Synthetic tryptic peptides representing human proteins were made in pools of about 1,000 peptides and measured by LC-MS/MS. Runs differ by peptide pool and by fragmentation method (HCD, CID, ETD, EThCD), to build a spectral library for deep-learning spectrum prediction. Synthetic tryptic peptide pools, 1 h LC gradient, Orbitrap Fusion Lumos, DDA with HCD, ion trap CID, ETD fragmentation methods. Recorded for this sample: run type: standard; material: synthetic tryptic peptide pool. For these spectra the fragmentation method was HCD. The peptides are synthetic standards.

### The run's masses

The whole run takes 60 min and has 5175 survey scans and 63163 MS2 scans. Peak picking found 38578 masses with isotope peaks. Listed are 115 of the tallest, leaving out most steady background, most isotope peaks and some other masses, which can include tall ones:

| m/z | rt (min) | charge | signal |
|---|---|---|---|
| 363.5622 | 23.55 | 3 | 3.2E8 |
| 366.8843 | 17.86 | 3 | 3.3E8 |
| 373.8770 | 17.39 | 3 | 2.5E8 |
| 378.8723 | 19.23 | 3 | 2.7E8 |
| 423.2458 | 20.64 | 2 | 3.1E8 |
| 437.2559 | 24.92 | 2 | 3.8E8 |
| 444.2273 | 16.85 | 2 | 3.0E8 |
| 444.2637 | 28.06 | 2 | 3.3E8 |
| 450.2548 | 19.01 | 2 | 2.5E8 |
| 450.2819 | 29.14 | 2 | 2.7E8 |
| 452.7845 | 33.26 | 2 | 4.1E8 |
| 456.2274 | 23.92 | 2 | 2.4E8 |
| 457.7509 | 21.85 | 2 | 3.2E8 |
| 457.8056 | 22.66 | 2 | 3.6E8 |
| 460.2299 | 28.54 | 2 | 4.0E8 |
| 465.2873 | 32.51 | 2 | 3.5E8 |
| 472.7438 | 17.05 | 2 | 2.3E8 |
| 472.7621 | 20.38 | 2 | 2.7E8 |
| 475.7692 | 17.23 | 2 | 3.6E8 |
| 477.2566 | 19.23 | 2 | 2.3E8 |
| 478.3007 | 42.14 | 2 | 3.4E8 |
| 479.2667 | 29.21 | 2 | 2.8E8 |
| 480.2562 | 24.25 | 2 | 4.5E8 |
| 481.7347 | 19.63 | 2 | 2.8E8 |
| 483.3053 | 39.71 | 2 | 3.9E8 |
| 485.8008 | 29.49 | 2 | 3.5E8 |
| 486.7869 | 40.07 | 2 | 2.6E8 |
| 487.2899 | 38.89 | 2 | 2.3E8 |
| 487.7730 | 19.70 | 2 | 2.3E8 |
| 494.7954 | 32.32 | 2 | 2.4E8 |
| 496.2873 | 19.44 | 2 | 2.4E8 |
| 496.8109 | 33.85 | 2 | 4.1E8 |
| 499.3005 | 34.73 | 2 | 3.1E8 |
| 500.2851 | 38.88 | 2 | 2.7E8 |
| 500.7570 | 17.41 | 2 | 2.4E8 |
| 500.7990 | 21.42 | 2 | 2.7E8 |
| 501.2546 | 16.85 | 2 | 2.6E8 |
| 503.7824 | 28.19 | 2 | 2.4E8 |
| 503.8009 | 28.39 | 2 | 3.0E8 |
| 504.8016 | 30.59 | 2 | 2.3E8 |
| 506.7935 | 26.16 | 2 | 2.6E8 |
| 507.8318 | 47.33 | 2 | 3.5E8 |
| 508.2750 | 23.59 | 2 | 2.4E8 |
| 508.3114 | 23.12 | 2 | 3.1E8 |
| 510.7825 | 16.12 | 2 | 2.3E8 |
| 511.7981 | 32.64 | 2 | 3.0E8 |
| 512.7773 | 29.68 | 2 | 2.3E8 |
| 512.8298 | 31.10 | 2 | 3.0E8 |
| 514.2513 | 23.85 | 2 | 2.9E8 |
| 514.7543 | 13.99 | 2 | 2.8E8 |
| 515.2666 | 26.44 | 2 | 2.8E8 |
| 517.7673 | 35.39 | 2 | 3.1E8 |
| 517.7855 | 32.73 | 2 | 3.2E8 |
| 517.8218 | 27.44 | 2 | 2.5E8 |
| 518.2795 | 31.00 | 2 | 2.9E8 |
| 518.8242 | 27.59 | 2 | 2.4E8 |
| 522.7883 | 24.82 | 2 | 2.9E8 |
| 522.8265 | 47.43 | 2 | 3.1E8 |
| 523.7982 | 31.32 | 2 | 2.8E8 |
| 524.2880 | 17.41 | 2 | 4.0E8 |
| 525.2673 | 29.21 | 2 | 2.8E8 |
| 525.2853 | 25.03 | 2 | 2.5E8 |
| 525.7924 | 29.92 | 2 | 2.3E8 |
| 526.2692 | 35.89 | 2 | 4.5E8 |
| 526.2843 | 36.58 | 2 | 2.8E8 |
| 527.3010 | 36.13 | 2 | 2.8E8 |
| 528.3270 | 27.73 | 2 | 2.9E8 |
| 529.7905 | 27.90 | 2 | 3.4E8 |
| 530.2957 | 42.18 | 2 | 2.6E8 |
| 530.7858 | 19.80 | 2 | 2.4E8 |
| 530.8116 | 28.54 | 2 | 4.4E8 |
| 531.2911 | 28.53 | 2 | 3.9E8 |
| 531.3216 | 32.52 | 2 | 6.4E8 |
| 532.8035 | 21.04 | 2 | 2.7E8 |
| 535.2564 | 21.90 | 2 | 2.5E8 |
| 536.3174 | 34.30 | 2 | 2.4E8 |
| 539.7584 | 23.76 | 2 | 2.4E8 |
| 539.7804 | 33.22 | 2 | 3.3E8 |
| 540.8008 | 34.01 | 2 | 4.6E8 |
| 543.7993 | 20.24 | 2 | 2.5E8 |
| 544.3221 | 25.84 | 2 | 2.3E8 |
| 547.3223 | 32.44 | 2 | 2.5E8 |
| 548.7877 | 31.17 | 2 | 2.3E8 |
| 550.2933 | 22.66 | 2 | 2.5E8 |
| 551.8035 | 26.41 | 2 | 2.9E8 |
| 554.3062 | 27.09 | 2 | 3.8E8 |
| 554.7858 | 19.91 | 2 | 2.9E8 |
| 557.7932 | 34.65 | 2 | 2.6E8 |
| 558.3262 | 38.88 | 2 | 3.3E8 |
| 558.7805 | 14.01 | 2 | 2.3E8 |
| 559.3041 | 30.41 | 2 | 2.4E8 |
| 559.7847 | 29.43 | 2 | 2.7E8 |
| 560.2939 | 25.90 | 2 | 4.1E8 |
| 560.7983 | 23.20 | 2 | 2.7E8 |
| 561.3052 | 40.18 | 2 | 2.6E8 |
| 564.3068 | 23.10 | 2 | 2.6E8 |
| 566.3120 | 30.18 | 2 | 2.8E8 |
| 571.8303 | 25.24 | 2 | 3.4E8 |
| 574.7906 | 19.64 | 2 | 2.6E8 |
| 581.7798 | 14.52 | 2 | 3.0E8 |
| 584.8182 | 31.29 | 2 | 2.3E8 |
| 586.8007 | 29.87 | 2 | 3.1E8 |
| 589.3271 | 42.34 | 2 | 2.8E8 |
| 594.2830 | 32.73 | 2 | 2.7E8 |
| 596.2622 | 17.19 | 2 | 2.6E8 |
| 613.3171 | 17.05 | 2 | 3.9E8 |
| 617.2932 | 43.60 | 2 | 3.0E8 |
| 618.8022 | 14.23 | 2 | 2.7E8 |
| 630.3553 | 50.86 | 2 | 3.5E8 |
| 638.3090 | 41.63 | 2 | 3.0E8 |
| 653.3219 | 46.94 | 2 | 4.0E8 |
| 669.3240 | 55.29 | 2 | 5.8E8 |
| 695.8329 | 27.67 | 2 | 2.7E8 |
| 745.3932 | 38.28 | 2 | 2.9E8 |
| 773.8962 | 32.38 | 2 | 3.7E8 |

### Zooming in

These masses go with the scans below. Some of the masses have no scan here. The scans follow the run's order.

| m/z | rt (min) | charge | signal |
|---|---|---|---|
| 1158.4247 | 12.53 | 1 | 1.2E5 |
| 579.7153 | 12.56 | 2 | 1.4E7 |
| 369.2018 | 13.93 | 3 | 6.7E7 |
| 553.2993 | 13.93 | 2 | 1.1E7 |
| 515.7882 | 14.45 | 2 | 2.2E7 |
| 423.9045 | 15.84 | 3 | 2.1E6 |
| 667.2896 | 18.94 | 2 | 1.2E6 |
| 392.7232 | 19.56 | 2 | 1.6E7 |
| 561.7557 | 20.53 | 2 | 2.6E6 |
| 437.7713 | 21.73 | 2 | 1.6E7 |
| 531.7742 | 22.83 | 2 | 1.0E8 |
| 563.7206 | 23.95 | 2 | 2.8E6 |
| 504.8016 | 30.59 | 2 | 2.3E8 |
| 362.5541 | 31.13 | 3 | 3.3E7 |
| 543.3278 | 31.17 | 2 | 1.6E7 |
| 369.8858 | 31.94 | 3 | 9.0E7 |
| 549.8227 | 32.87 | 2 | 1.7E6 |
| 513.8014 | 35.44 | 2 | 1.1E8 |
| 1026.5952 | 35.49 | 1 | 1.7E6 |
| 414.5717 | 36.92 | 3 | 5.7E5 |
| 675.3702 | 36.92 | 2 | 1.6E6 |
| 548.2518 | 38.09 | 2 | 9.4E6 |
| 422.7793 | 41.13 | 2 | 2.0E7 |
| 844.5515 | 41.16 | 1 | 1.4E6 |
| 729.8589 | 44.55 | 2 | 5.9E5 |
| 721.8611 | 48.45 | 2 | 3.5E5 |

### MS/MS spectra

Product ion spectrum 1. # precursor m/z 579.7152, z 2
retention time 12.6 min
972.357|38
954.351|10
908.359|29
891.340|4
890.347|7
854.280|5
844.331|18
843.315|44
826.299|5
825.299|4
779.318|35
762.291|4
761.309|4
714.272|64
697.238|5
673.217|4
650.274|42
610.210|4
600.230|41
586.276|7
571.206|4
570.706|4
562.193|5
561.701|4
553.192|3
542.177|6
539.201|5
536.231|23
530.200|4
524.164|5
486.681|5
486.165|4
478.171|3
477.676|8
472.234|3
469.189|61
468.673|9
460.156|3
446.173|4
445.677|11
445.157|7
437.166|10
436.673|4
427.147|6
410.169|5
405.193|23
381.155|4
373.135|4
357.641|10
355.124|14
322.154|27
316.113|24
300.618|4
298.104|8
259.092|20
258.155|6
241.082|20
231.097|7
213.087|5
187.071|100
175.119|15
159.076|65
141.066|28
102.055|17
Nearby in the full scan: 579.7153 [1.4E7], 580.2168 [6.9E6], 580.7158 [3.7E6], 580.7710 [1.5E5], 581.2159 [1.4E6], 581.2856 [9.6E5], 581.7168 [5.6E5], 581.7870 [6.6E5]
Likeliest peptide: GEEENMM[Oxidation]M[Oxidation]R
Reliability: 95%
Identified fragments: y1 = 175.119 | y2 = 322.154 | y3 = 469.189 | y4 = 600.230 | y4++ = 300.618 | y5 = 714.272 | y5++ = 357.641 | y6 = 843.315 | y7 = 972.357 | y7++ = 486.681 | b2 = 187.071 | b3 = 316.113 | b4 = 445.157 | y2-CH4SO = 258.155 | y3-CH4SO = 405.193 | y4-CH4SO = 536.231 | y5-CH4SO = 650.274 | y6-CH4SO = 779.318 | y6-H2O = 825.299 | y7-CH4SO = 908.359 | y7-H2O = 954.351 | y7-H2O++ = 477.676 | y7-NH3++ = 478.171 | b3-H2O = 298.104 | b4-H2O = 427.147 | b5-NH3 = 542.177 | b6-NH3 = 673.217 | a2 = 159.076 | parent-H2O++ = 570.706 | parent-NH3++ = 571.206 | internal EE-CO = 231.097 | internal EE-H2O = 241.082 | internal EE = 259.092 | internal EEN-H2O = 355.124 | internal EEN = 373.135 | imm. E = 102.055 | y6 isotope = 844.331

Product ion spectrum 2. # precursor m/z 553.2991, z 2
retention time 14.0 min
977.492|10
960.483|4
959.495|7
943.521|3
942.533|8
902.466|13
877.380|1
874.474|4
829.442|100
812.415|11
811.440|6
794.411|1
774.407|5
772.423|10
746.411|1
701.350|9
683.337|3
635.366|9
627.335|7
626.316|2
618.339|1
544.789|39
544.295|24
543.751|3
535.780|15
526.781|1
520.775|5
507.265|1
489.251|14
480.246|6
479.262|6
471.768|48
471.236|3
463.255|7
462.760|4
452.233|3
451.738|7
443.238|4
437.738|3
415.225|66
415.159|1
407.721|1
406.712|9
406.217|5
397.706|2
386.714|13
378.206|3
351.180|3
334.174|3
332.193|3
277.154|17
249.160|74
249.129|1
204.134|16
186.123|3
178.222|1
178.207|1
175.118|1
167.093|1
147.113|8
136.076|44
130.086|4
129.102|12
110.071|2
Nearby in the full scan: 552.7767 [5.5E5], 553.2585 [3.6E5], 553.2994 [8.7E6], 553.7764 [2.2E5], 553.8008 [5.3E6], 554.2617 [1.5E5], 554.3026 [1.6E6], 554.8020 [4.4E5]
Likeliest peptide: YLGHRFQGK
Reliability: 99%
Identified fragments: y1 = 147.113 | y2 = 204.134 | y3 = 332.193 | y4 = 479.262 | y5 = 635.366 | y6 = 772.423 | y6++ = 386.714 | y7 = 829.442 | y7++ = 415.225 | y8 = 942.533 | y8++ = 471.768 | b2 = 277.154 | b3 = 334.174 | b4 = 471.236 | b5 = 627.335 | b6 = 774.407 | b7 = 902.466 | b7++ = 451.738 | b8 = 959.495 | b8++ = 480.246 | y1-H2O = 129.102 | y1-NH3 = 130.086 | y2-H2O = 186.123 | y5-NH3 = 618.339 | y6-NH3++ = 378.206 | y7-NH3 = 812.415 | y7-NH3++ = 406.712 | y8-NH3++ = 463.255 | a2 = 249.160 | a4 = 443.238 | a6 = 746.411 | a7 = 874.474 | parent-H2O++ = 544.295 | parent-NH3++ = 544.789 | internal RFQG = 489.251 | imm. H = 110.071 | imm. Y = 136.076 | b7++ isotope = 452.233 | y8 isotope = 943.521 | b8 isotope = 960.483

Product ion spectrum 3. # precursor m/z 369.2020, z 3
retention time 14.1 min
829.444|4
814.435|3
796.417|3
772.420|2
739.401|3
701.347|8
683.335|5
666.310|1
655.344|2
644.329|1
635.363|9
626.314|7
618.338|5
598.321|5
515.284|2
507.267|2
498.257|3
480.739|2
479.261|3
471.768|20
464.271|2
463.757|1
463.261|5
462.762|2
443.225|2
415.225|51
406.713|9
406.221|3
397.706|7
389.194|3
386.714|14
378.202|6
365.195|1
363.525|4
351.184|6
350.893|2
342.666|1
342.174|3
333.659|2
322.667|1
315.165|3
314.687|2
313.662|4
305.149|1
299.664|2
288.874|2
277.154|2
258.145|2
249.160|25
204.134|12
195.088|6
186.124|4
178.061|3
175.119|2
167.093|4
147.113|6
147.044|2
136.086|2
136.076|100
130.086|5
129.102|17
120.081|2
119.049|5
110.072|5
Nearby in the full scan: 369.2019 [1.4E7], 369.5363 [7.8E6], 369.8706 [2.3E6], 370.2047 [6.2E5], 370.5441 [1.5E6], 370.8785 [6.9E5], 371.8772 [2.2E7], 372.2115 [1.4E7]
Same neutral mass as scan 2, in a different charge state and at about the same time. The peaks in common include scan 2's y2, y4, y5, y6, y6++, y7, y7++ and y8++.
Likeliest peptide: YLGHRFQGK
Reliability: 99%
Identified fragments: y1 = 147.113 | y2 = 204.134 | y4 = 479.261 | y5 = 635.363 | y6 = 772.420 | y6++ = 386.714 | y6+++ = 258.145 | y7 = 829.444 | y7++ = 415.225 | y8++ = 471.768 | b2 = 277.154 | y1-H2O = 129.102 | y1-NH3 = 130.086 | y2-H2O = 186.124 | y3-NH3 = 315.165 | y5-NH3 = 618.338 | y6-NH3++ = 378.202 | y7-NH3++ = 406.713 | b7-NH3++ = 443.225 | a2 = 249.160 | parent-NH3+++ = 363.525 | internal GH-CO = 167.093 | internal GH = 195.088 | internal GHR = 351.184 | internal LGHR = 464.271 | internal GHRF = 498.257 | imm. H = 110.072 | imm. F = 120.081 | imm. Y = 136.076

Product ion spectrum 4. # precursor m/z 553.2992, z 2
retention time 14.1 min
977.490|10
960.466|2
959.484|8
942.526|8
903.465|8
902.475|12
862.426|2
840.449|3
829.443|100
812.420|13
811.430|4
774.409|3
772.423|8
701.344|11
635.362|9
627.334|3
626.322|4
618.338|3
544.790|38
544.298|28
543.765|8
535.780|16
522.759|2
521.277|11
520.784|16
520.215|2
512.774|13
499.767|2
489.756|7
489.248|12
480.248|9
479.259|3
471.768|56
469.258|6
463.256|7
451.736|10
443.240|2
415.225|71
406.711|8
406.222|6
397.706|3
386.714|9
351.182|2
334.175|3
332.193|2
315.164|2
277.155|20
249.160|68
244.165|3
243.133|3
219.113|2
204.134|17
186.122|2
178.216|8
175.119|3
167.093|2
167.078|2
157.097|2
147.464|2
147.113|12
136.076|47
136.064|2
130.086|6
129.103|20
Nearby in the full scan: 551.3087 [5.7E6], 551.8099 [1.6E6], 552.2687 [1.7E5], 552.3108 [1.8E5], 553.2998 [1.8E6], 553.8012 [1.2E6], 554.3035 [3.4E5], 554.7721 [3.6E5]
The same precursor as scan 2 and at about the same time. Shared peaks include scan 2's y4, y5, y6, y6++, y7, y7++, y8 and y8++.
Likeliest peptide: YLGHRFQGK
Reliability: 99%
Identified fragments: y1 = 147.113 | y2 = 204.134 | y3 = 332.193 | y4 = 479.259 | y5 = 635.362 | y6 = 772.423 | y6++ = 386.714 | y7 = 829.443 | y7++ = 415.225 | y8 = 942.526 | y8++ = 471.768 | b2 = 277.155 | b3 = 334.175 | b5 = 627.334 | b6 = 774.409 | b7++ = 451.736 | b8 = 959.484 | b8++ = 480.248 | y1-H2O = 129.103 | y1-NH3 = 130.086 | y2-H2O = 186.122 | y3-NH3 = 315.164 | y5-NH3 = 618.338 | y7-NH3 = 812.420 | y7-NH3++ = 406.711 | y8-NH3++ = 463.256 | a2 = 249.160 | parent-H2O++ = 544.298 | parent-NH3++ = 544.790 | imm. Y = 136.076

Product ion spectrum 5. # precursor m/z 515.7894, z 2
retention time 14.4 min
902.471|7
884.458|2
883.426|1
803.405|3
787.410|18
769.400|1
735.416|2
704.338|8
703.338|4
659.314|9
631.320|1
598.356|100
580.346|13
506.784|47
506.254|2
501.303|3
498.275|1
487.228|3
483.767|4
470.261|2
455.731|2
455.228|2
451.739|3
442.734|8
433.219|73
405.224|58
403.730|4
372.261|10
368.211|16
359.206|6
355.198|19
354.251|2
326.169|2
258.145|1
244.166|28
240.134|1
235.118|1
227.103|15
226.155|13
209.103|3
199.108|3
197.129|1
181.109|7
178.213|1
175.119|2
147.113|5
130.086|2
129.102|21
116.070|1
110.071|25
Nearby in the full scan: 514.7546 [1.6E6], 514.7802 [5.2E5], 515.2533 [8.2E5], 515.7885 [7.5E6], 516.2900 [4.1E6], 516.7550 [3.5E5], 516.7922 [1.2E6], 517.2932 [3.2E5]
Likeliest peptide: [Gln->pyro-Glu]-QLAHPEKPK
Reliability: 99%
Identified fragments: y1 = 147.113 | y2 = 244.166 | y3 = 372.261 | y4 = 501.303 | y5 = 598.356 | y6 = 735.416 | y6++ = 368.211 | y7++ = 403.730 | b4 = 433.219 | b6 = 659.314 | b7 = 787.410 | b8 = 884.458 | b8++ = 442.734 | y1-H2O = 129.102 | y1-NH3 = 130.086 | y2-H2O = 226.155 | y3-H2O = 354.251 | y5-H2O = 580.346 | y6-H2O++ = 359.206 | b7-H2O = 769.400 | a2 = 197.129 | a4 = 405.224 | a6 = 631.320 | parent-H2O++ = 506.784 | internal AH-CO = 181.109 | internal PE-CO = 199.108 | internal AH = 209.103 | internal PE = 227.103 | internal HP = 235.118 | internal EK-H2O = 240.134 | internal EK = 258.145 | internal PEK = 355.198 | imm. H = 110.071

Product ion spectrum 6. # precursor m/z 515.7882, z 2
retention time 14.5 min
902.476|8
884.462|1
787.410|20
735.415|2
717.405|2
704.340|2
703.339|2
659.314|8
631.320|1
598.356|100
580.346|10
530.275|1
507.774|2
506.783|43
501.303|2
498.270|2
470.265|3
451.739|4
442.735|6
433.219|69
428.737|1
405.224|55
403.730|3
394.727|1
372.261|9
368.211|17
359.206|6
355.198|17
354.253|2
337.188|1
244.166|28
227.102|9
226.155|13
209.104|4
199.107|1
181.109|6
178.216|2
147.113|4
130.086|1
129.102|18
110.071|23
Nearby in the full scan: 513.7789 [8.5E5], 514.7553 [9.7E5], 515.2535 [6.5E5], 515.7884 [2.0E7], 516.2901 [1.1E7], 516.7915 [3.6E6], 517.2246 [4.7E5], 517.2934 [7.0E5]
Same precursor as scan 5 and at about the same time. Shared peaks include that scan's y1, y2, y3, y4, y5, y6, y6++ and y7++.
Likeliest peptide: [Gln->pyro-Glu]-QLAHPEKPK
Reliability: 99%
Identified fragments: y1 = 147.113 | y2 = 244.166 | y3 = 372.261 | y4 = 501.303 | y5 = 598.356 | y6 = 735.415 | y6++ = 368.211 | y7++ = 403.730 | b4 = 433.219 | b5 = 530.275 | b6 = 659.314 | b7 = 787.410 | b8 = 884.462 | b8++ = 442.735 | y1-H2O = 129.102 | y1-NH3 = 130.086 | y2-H2O = 226.155 | y3-H2O = 354.253 | y5-H2O = 580.346 | y6-H2O = 717.405 | y6-H2O++ = 359.206 | y7-H2O++ = 394.727 | a4 = 405.224 | a6 = 631.320 | parent-H2O++ = 506.783 | internal AH-CO = 181.109 | internal PE-CO = 199.107 | internal AH = 209.104 | internal PE = 227.102 | internal PEK-H2O = 337.188 | internal PEK = 355.198 | imm. H = 110.071

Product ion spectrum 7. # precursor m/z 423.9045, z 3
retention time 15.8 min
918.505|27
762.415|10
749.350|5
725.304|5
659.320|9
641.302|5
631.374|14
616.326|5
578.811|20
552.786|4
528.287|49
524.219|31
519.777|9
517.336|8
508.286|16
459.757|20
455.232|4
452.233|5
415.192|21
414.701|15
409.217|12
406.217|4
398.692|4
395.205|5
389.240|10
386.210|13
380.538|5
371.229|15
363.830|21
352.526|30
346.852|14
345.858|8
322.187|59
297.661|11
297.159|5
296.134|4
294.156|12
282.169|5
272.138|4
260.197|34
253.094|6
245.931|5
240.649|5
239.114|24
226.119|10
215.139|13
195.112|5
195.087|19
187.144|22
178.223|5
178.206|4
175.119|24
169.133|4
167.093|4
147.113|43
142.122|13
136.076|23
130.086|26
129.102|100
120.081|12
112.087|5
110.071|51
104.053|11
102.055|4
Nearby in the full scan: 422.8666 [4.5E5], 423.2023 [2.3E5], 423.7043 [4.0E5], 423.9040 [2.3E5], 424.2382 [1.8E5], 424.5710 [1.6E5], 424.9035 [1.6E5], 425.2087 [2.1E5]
Likeliest peptide: LTHGVMNKELK
Reliability: 99%
Identified fragments: y1 = 147.113 | y2 = 260.197 | y3 = 389.240 | y4 = 517.336 | y5 = 631.374 | y6 = 762.415 | y8 = 918.505 | y8++ = 459.757 | y9++ = 528.287 | y9+++ = 352.526 | y10++ = 578.811 | y10+++ = 386.210 | b2 = 215.139 | b4 = 409.217 | b5 = 508.286 | y1-H2O = 129.102 | y1-NH3 = 130.086 | y3-H2O = 371.229 | y9-NH3++ = 519.777 | a2 = 187.144 | internal HG-CO = 167.093 | internal HG = 195.087 | internal TH = 239.114 | internal HGV = 294.156 | internal THG = 296.134 | internal THGV = 395.205 | imm. E = 102.055 | imm. M = 104.053 | imm. H = 110.071

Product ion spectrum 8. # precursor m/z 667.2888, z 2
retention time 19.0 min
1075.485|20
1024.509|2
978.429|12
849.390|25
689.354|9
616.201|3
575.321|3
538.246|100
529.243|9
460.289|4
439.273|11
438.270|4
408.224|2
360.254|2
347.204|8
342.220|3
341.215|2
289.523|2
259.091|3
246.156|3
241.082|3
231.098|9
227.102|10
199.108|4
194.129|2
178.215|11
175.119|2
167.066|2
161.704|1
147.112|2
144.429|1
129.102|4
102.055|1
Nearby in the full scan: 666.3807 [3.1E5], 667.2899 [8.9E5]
Likeliest peptide: EEPEC[Carbamidomethyl]NDITAR
Reliability: 99%
Identified fragments: y1 = 175.119 | y2 = 246.156 | y3 = 347.204 | y4 = 460.289 | y5 = 575.321 | y6 = 689.354 | y7 = 849.390 | y8 = 978.429 | y9 = 1075.485 | y9++ = 538.246 | b2 = 259.091 | y9-H2O++ = 529.243 | b2-H2O = 241.082 | a1 = 102.055 | a2 = 231.098 | internal EP-CO = 199.108 | internal EP = 227.102 | internal PEC[Carbamidomethyl]ND = 616.201

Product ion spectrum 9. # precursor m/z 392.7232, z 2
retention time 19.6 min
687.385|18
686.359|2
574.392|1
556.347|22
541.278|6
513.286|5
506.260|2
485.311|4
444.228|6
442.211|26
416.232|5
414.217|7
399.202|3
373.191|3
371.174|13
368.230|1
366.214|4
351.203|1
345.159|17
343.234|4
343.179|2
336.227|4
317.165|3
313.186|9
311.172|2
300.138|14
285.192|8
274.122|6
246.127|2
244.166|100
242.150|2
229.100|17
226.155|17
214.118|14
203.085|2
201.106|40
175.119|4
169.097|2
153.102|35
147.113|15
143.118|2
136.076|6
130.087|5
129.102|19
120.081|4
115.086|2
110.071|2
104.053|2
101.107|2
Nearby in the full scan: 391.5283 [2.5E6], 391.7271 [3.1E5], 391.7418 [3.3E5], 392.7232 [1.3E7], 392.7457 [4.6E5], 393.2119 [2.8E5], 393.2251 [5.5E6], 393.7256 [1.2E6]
Likeliest peptide: PMAAAVPK
Reliability: 99%
Identified fragments: y1 = 147.113 | y2 = 244.166 | y3 = 343.234 | y5 = 485.311 | y6 = 556.347 | y7 = 687.385 | b2 = 229.100 | b3 = 300.138 | b4 = 371.174 | b5 = 442.211 | b6 = 541.278 | y1-H2O = 129.102 | y1-NH3 = 130.087 | y2-H2O = 226.155 | a2 = 201.106 | a4 = 343.179 | a5 = 414.217 | a6 = 513.286 | internal MA = 203.085 | internal AAA = 214.118 | internal AAV = 242.150 | internal MAA = 274.122 | internal AAAV = 313.186 | internal MAAA = 345.159 | imm. K = 101.107 | imm. M = 104.053

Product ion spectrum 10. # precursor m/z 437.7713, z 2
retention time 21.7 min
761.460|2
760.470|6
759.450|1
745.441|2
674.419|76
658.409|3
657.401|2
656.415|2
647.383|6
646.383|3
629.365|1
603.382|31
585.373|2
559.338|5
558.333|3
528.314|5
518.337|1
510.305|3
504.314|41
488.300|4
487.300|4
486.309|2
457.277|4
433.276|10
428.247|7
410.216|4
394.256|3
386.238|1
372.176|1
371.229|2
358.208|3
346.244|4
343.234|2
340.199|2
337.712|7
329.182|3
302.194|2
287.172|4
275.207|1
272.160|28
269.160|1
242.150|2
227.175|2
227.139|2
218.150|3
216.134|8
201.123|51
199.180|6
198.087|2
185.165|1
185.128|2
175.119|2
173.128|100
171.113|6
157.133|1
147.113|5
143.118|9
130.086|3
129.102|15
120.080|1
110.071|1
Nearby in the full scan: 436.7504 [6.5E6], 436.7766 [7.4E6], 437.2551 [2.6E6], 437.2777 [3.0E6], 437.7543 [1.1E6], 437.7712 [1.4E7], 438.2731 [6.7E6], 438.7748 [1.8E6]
Likeliest peptide: SLAVASKAK
Reliability: 99%
Identified fragments: y1 = 147.113 | y2 = 218.150 | y3 = 346.244 | y4 = 433.276 | y5 = 504.314 | y6 = 603.382 | y6++ = 302.194 | y7 = 674.419 | y7++ = 337.712 | y8++ = 394.256 | b2 = 201.123 | b3 = 272.160 | b4 = 371.229 | y1-H2O = 129.102 | y1-NH3 = 130.086 | y6-H2O = 585.373 | y7-H2O = 656.415 | a2 = 173.128 | a4 = 343.234 | internal AV-CO = 143.118 | internal LA-CO = 157.133 | internal AV = 171.113 | internal LA = 185.128 | internal SK = 216.134 | internal AVA = 242.150 | internal ASK-H2O = 269.160 | internal ASK = 287.172 | internal AVAS = 329.182 | internal ASKA = 358.208 | internal VASK = 386.238

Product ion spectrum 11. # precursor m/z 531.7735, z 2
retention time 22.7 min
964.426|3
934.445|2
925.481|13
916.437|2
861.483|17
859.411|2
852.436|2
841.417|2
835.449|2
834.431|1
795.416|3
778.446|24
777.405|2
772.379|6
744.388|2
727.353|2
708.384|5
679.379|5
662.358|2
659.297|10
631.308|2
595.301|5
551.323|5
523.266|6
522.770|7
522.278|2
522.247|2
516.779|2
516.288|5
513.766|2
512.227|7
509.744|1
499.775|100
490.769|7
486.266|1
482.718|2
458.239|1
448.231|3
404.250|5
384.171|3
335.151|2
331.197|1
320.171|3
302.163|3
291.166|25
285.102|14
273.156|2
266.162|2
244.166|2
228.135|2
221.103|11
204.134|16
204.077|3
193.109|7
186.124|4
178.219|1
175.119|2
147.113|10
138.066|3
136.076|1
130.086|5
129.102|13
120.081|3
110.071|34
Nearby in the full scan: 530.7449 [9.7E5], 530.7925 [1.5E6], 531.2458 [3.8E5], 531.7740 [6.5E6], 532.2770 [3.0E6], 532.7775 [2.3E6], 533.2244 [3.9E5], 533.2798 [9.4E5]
Likeliest peptide: HM[Oxidation]VQFLSGK
Reliability: 99%
Identified fragments: y1 = 147.113 | y2 = 204.134 | y3 = 291.166 | y4 = 404.250 | y5 = 551.323 | y6 = 679.379 | y7 = 778.446 | y8 = 925.481 | b2 = 285.102 | b3 = 384.171 | b4 = 512.227 | b5 = 659.297 | b6 = 772.379 | b7 = 859.411 | b8 = 916.437 | y1-H2O = 129.102 | y1-NH3 = 130.086 | y2-H2O = 186.124 | y3-H2O = 273.156 | y8-CH4SO = 861.483 | b2-CH4SO = 221.103 | b3-CH4SO = 320.171 | b4-CH4SO = 448.231 | b5-CH4SO = 595.301 | b6-CH4SO = 708.384 | b7-CH4SO = 795.416 | b8-CH4SO = 852.436 | a5 = 631.308 | a6 = 744.388 | parent-CH4SO++ = 499.775 | parent-H2O++ = 522.770 | parent-NH3++ = 523.266 | internal VQ = 228.135 | imm. H = 110.071 | imm. F = 120.081

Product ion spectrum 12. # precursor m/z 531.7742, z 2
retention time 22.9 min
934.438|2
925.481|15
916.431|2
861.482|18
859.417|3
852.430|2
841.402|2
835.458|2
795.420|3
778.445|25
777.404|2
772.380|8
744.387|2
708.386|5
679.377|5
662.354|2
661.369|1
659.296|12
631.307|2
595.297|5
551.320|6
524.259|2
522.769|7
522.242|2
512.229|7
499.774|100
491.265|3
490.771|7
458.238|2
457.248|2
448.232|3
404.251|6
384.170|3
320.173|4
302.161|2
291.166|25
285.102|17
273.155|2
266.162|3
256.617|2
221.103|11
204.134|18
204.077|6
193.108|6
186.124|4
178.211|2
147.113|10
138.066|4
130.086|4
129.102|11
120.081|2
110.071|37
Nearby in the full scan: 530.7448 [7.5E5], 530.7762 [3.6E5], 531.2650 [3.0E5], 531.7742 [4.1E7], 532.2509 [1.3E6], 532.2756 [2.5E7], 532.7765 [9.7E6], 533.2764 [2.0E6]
Same precursor as scan 11 and at about the same time. The peaks in common include scan 11's y1, y2, y3, y4, y5, y6, y7 and y8.
Likeliest peptide: HM[Oxidation]VQFLSGK
Reliability: 99%
Identified fragments: y1 = 147.113 | y2 = 204.134 | y3 = 291.166 | y4 = 404.251 | y5 = 551.320 | y6 = 679.377 | y7 = 778.445 | y8 = 925.481 | b2 = 285.102 | b3 = 384.170 | b4 = 512.229 | b4++ = 256.617 | b5 = 659.296 | b6 = 772.380 | b7 = 859.417 | b8 = 916.431 | y1-H2O = 129.102 | y1-NH3 = 130.086 | y2-H2O = 186.124 | y3-H2O = 273.155 | y6-H2O = 661.369 | y6-NH3 = 662.354 | y8-CH4SO = 861.482 | b2-CH4SO = 221.103 | b3-CH4SO = 320.173 | b4-CH4SO = 448.232 | b5-CH4SO = 595.297 | b6-CH4SO = 708.386 | b7-CH4SO = 795.420 | b7-H2O = 841.402 | b8-CH4SO = 852.430 | a5 = 631.307 | a6 = 744.387 | parent-CH4SO++ = 499.774 | parent-H2O++ = 522.769 | internal M[Oxidation]VQF = 522.242 | imm. H = 110.071 | imm. F = 120.081

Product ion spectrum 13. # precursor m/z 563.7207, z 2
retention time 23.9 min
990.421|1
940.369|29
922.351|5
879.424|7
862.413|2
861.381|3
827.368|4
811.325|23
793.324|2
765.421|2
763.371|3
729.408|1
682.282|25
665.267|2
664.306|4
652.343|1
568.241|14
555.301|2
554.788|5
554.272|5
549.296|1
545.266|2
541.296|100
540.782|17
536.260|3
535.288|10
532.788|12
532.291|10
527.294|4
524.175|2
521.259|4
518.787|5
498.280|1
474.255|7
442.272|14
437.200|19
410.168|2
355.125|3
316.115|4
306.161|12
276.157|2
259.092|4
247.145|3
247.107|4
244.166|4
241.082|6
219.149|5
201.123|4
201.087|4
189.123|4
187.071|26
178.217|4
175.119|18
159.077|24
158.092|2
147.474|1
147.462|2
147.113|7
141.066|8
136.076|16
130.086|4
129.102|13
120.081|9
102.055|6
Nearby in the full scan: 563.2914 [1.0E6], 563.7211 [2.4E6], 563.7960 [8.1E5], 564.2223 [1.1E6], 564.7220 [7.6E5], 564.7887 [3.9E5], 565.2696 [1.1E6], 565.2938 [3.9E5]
Relative to scan 1, this peptide measures about 31.99 Da lighter. Recurring here: that scan's b2, b3 and y1. Moved by the same mass: that scan's y3 to 437.200, y4 to 568.241, y5 to 682.282, y6 to 811.325, y7 to 940.369.
Likeliest peptide: GEEENMMMR
Reliability: 99%
Identified fragments: y1 = 175.119 | y2 = 306.161 | y3 = 437.200 | y4 = 568.241 | y5 = 682.282 | y6 = 811.325 | y7 = 940.369 | b2 = 187.071 | b3 = 316.115 | y1-NH3 = 158.092 | y7-H2O = 922.351 | a2 = 159.077 | imm. E = 102.055

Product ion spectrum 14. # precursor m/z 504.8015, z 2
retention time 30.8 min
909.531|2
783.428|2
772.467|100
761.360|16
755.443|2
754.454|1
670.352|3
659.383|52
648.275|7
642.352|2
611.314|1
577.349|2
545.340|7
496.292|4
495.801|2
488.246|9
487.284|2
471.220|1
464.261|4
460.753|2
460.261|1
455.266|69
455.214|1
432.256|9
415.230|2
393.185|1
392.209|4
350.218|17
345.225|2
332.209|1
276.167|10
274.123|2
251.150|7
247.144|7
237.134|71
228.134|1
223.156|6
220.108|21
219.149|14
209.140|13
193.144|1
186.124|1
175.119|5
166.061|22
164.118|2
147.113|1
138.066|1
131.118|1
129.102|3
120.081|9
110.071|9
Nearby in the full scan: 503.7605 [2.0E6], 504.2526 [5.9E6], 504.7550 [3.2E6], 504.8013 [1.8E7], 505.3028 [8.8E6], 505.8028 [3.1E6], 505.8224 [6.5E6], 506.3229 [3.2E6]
Likeliest peptide: VHINISGLR
Reliability: 99%
Identified fragments: y1 = 175.119 | y3 = 345.225 | y4 = 432.256 | y5 = 545.340 | y6 = 659.383 | y7 = 772.467 | y8 = 909.531 | y8++ = 455.266 | b2 = 237.134 | b3 = 350.218 | b4 = 464.261 | b5 = 577.349 | y4-NH3 = 415.230 | y6-NH3 = 642.352 | y7-H2O = 754.454 | y7-NH3 = 755.443 | b3-H2O = 332.209 | a2 = 209.140 | parent-H2O++ = 495.801 | parent-NH3++ = 496.292 | internal HI-CO = 223.156 | internal IN = 228.134 | internal HI = 251.150 | imm. H = 110.071

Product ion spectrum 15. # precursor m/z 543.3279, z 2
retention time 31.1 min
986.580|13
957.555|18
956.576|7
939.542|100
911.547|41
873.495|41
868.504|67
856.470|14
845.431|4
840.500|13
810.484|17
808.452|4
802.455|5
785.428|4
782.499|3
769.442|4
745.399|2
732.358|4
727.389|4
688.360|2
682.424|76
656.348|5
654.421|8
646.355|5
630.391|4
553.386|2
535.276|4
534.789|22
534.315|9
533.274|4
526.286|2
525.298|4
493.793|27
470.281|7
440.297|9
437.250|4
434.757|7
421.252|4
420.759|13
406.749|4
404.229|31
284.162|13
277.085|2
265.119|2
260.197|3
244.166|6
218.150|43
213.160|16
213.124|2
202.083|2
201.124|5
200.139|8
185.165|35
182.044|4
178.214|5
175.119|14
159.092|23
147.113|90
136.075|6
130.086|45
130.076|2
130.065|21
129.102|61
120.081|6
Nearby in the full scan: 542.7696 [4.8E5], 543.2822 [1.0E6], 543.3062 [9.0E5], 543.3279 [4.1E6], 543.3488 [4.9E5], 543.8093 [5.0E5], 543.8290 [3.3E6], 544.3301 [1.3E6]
Likeliest peptide: VLARLEWAK
Reliability: 99%
Identified fragments: y1 = 147.113 | y2 = 218.150 | y3 = 404.229 | y4 = 533.274 | y5 = 646.355 | y6 = 802.455 | y7 = 873.495 | y7++ = 437.250 | y8 = 986.580 | y8++ = 493.793 | b2 = 213.160 | b4 = 440.297 | b5 = 553.386 | b6 = 682.424 | b7 = 868.504 | b7++ = 434.757 | b8 = 939.542 | y1-H2O = 129.102 | y1-NH3 = 130.086 | y2-H2O = 200.139 | y2-NH3 = 201.124 | y6-NH3 = 785.428 | y7-NH3 = 856.470 | a2 = 185.165 | a6 = 654.421 | a7 = 840.500 | a8 = 911.547 | imm. W = 159.092

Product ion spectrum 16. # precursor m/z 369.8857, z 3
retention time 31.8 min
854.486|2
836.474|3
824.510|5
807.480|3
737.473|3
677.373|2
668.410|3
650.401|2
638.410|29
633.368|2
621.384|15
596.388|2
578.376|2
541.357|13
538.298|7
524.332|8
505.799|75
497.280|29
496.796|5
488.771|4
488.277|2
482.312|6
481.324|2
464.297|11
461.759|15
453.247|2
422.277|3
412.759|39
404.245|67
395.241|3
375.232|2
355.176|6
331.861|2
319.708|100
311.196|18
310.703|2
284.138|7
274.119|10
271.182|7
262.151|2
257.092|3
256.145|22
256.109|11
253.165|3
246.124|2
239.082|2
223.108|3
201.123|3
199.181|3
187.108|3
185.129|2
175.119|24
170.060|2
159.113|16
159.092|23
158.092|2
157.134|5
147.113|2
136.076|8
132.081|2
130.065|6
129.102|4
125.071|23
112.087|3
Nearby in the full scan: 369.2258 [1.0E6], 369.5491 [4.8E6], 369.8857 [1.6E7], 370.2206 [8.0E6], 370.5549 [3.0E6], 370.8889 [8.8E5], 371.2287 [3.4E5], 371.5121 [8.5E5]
Likeliest peptide: PWSVPPLRR
Reliability: 99%
Identified fragments: y1 = 175.119 | y4 = 541.357 | y4++ = 271.182 | y5 = 638.410 | y5++ = 319.708 | y6 = 737.473 | y7 = 824.510 | y7++ = 412.759 | y8++ = 505.799 | b2 = 284.138 | y1-NH3 = 158.092 | y4-NH3 = 524.332 | y5-NH3 = 621.384 | y5-NH3++ = 311.196 | y7-NH3 = 807.480 | y7-NH3++ = 404.245 | y8-H2O++ = 496.796 | y8-NH3++ = 497.280 | a2 = 256.145 | internal SV-CO = 159.113 | internal SV = 187.108 | internal WS-CO = 246.124 | internal WS-H2O = 256.109 | internal WS = 274.119 | internal PPLR = 464.297 | imm. R-NH3 = 112.087 | imm. W = 159.092

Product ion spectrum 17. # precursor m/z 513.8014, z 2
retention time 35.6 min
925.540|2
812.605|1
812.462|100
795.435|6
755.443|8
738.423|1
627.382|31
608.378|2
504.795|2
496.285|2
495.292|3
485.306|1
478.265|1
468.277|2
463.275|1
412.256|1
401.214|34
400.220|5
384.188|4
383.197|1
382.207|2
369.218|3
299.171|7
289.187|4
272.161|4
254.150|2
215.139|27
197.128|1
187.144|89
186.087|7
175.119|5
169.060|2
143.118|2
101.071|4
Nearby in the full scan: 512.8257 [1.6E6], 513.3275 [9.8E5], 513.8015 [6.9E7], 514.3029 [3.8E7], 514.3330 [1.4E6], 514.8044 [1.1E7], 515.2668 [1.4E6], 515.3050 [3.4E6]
Likeliest peptide: TLGQLLPER
Reliability: 99%
Identified fragments: y1 = 175.119 | y3 = 401.214 | y5 = 627.382 | y6 = 755.443 | y7 = 812.462 | y8 = 925.540 | y8++ = 463.275 | b2 = 215.139 | b3 = 272.161 | b4 = 400.220 | y3-NH3 = 384.188 | y4-H2O = 496.285 | y6-H2O++ = 369.218 | y7-NH3 = 795.435 | b2-H2O = 197.128 | b3-H2O = 254.150 | b4-H2O = 382.207 | b4-NH3 = 383.197 | b5-H2O = 495.292 | b6-H2O = 608.378 | a2 = 187.144 | parent-H2O++ = 504.795 | internal GQ = 186.087 | internal LGQ = 299.171 | internal LGQL = 412.256 | imm. Q = 101.071

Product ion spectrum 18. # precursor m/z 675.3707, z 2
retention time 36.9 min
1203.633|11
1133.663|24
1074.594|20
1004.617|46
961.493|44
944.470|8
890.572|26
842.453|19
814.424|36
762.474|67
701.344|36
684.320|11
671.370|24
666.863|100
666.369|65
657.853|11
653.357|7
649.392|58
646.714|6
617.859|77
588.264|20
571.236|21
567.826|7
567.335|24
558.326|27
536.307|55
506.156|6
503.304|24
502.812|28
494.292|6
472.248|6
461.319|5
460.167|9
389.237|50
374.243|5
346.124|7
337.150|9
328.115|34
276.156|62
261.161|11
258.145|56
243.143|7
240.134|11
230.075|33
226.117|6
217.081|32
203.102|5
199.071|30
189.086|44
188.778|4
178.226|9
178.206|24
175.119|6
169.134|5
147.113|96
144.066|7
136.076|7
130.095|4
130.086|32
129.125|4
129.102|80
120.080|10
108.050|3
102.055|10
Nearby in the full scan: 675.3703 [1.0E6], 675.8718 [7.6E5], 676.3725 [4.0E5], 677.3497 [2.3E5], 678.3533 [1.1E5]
Likeliest peptide: DTENKILFLEK
Reliability: 99%
Identified fragments: y1 = 147.113 | y2 = 276.156 | y3 = 389.237 | y4 = 536.307 | y5 = 649.392 | y6 = 762.474 | y7 = 890.572 | y8 = 1004.617 | y8++ = 502.812 | y9 = 1133.663 | y9++ = 567.335 | y10++ = 617.859 | b2 = 217.081 | b3 = 346.124 | b4 = 460.167 | b5 = 588.264 | b6 = 701.344 | b7 = 814.424 | b8 = 961.493 | b9 = 1074.594 | b10 = 1203.633 | y1-H2O = 129.102 | y1-NH3 = 130.086 | y2-H2O = 258.145 | y8-NH3++ = 494.292 | y9-H2O++ = 558.326 | b2-H2O = 199.071 | b3-H2O = 328.115 | b5-NH3 = 571.236 | b6-NH3 = 684.320 | b8-NH3 = 944.470 | b8-H2O++ = 472.248 | a2 = 189.086 | parent-H2O++ = 666.369 | parent-NH3++ = 666.863 | internal NK = 243.143 | internal LF = 261.161 | internal ILF = 374.243 | imm. E = 102.055 | imm. F = 120.080 | y8++ isotope = 503.304

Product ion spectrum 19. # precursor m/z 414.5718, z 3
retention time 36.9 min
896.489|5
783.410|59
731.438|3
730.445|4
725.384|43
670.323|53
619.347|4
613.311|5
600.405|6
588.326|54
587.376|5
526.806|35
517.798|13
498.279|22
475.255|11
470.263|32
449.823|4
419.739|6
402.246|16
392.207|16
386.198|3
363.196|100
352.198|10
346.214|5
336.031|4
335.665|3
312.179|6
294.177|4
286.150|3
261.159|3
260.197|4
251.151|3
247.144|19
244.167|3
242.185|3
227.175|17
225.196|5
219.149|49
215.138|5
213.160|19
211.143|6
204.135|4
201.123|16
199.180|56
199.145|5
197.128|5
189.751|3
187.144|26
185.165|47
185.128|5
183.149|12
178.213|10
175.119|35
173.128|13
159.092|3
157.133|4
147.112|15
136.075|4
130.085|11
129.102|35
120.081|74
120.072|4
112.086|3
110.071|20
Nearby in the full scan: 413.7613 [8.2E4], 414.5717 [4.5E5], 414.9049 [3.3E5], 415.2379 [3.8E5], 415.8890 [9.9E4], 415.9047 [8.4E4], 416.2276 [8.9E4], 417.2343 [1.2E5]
Likeliest peptide: FVVILGDSVHR
Reliability: 99%
Identified fragments: y1 = 175.119 | y2 = 312.179 | y4 = 498.279 | y5 = 613.311 | y6 = 670.323 | y6++ = 335.665 | y7 = 783.410 | y7++ = 392.207 | y8 = 896.489 | b2 = 247.144 | b3 = 346.214 | a2 = 219.149 | imm. H = 110.071 | imm. R-NH3 = 112.086 | imm. F = 120.081

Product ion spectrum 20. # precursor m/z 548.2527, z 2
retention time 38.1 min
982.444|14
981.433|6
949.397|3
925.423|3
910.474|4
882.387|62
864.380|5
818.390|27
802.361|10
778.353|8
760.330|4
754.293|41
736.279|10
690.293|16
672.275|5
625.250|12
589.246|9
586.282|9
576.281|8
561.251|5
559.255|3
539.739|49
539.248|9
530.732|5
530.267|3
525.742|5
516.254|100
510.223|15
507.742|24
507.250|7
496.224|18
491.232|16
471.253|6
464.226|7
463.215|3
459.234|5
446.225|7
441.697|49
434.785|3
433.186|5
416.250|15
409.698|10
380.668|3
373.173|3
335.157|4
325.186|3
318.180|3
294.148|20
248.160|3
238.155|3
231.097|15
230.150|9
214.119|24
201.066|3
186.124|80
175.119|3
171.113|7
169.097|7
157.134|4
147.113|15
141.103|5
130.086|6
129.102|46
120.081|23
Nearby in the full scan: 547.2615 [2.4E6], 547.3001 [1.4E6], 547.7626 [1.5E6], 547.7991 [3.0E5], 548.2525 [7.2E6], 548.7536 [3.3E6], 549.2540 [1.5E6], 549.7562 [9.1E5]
Likeliest peptide: NVKEDSEM[Oxidation]K
Reliability: 99%
Identified fragments: y1 = 147.113 | y2 = 294.148 | y4 = 510.223 | y5 = 625.250 | y6 = 754.293 | y7 = 882.387 | y7++ = 441.697 | y8++ = 491.232 | b2 = 214.119 | b4 = 471.253 | b5 = 586.282 | b7 = 802.361 | b8 = 949.397 | y1-H2O = 129.102 | y1-NH3 = 130.086 | y2-CH4SO = 230.150 | y4-CH4SO = 446.225 | y5-CH4SO = 561.251 | y6-CH4SO = 690.293 | y6-H2O = 736.279 | y7-CH4SO = 818.390 | y7-H2O = 864.380 | y7-CH4SO++ = 409.698 | y7-NH3++ = 433.186 | y8-CH4SO++ = 459.234 | b3-NH3 = 325.186 | a2 = 186.124 | parent-CH4SO++ = 516.254 | parent-H2O++ = 539.248 | parent-NH3++ = 539.739 | internal KED = 373.173

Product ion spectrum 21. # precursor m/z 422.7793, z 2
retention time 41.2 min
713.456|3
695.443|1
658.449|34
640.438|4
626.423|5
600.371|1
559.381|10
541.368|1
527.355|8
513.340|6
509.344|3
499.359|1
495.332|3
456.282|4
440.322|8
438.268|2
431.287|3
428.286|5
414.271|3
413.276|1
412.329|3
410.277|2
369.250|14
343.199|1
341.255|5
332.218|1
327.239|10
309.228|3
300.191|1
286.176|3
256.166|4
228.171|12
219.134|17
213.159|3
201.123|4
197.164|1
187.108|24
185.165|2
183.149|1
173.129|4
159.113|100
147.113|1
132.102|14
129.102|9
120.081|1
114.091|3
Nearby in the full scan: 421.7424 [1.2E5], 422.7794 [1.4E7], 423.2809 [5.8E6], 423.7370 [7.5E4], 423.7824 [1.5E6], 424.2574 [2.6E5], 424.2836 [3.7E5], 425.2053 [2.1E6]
Likeliest peptide: SVVKVLSL
Reliability: 99%
Identified fragments: y1 = 132.102 | y2 = 219.134 | y3 = 332.218 | y4 = 431.287 | y5 = 559.381 | y6 = 658.449 | b2 = 187.108 | b3 = 286.176 | b4 = 414.271 | b5 = 513.340 | b6 = 626.423 | b7 = 713.456 | y1-H2O = 114.091 | y2-H2O = 201.123 | y4-H2O = 413.276 | y5-H2O = 541.368 | y6-H2O = 640.438 | b5-H2O = 495.332 | b7-H2O = 695.443 | a2 = 159.113 | internal VL-CO = 185.165 | internal VL = 213.159 | internal VK = 228.171 | internal VLS = 300.191 | internal VVK = 327.239 | internal KVL = 341.255 | internal KVLS = 428.286 | internal VKVL = 440.322

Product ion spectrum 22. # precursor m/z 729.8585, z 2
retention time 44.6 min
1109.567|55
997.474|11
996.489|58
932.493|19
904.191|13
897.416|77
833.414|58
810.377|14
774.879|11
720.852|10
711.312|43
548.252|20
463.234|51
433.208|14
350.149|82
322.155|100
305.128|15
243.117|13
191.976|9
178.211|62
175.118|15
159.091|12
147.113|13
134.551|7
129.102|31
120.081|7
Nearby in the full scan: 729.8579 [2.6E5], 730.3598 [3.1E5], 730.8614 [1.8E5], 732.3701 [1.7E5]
Likeliest peptide: WYLVSVYPEM[Oxidation]R
Reliability: 99%
Identified fragments: y1 = 175.118 | y2 = 322.155 | y4 = 548.252 | y5 = 711.312 | y6 = 810.377 | y7 = 897.416 | y8 = 996.489 | y9 = 1109.567 | b2 = 350.149 | b3 = 463.234 | y2-NH3 = 305.128 | y7-CH4SO = 833.414 | y8-CH4SO = 932.493 | parent-H2O++ = 720.852 | imm. W = 159.091

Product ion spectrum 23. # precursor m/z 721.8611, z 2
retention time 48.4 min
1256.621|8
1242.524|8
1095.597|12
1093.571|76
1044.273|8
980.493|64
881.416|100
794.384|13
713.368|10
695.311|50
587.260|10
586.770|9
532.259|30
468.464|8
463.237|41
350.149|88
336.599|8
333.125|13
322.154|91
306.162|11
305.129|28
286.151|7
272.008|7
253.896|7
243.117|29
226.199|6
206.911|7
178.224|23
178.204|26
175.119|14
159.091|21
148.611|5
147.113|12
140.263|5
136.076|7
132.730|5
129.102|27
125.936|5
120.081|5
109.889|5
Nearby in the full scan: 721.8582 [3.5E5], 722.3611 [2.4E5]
Against scan 22, the neutral mass is about 15.99 Da lighter. Shared peaks include that scan's b2, b3 and y1. Shifted by that mass: scan 22's y2 to 306.162, y4 to 532.259, y5 to 695.311, y6 to 794.384, y7 to 881.416.
Likeliest peptide: WYLVSVYPEMR
Reliability: 99%
Identified fragments: y1 = 175.119 | y2 = 306.162 | y4 = 532.259 | y5 = 695.311 | y6 = 794.384 | y7 = 881.416 | y8 = 980.493 | y9 = 1093.571 | y10 = 1256.621 | b2 = 350.149 | b3 = 463.237 | a2 = 322.154 | parent-NH3++ = 713.368 | imm. Y = 136.076 | imm. W = 159.091

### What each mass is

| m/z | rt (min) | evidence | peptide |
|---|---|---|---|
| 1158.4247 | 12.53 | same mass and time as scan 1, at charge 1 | GEEENMM[Oxidation]M[Oxidation]R |
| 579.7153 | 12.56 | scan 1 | GEEENMM[Oxidation]M[Oxidation]R |
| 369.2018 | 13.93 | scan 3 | YLGHRFQGK |
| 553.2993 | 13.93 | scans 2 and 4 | YLGHRFQGK |
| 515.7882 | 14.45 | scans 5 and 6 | [Gln->pyro-Glu]-QLAHPEKPK |
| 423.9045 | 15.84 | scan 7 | LTHGVMNKELK |
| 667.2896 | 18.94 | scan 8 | EEPEC[Carbamidomethyl]NDITAR |
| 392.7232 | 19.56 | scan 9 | PMAAAVPK |
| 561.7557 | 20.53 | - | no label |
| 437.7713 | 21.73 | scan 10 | SLAVASKAK |
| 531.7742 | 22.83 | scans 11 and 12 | HM[Oxidation]VQFLSGK |
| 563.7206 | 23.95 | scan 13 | GEEENMMMR |
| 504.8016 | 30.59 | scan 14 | VHINISGLR |
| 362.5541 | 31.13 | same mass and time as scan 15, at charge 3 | VLARLEWAK |
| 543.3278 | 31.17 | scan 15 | VLARLEWAK |
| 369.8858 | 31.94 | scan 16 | PWSVPPLRR |
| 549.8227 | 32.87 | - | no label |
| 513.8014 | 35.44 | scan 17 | TLGQLLPER |
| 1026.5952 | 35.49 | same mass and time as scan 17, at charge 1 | TLGQLLPER |
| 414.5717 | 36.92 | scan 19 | FVVILGDSVHR |
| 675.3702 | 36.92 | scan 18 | DTENKILFLEK |
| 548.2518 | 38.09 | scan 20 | NVKEDSEM[Oxidation]K |
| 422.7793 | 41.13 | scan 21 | SVVKVLSL |
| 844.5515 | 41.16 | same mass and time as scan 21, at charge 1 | SVVKVLSL |
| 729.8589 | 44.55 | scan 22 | WYLVSVYPEM[Oxidation]R |
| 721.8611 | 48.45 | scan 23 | WYLVSVYPEMR |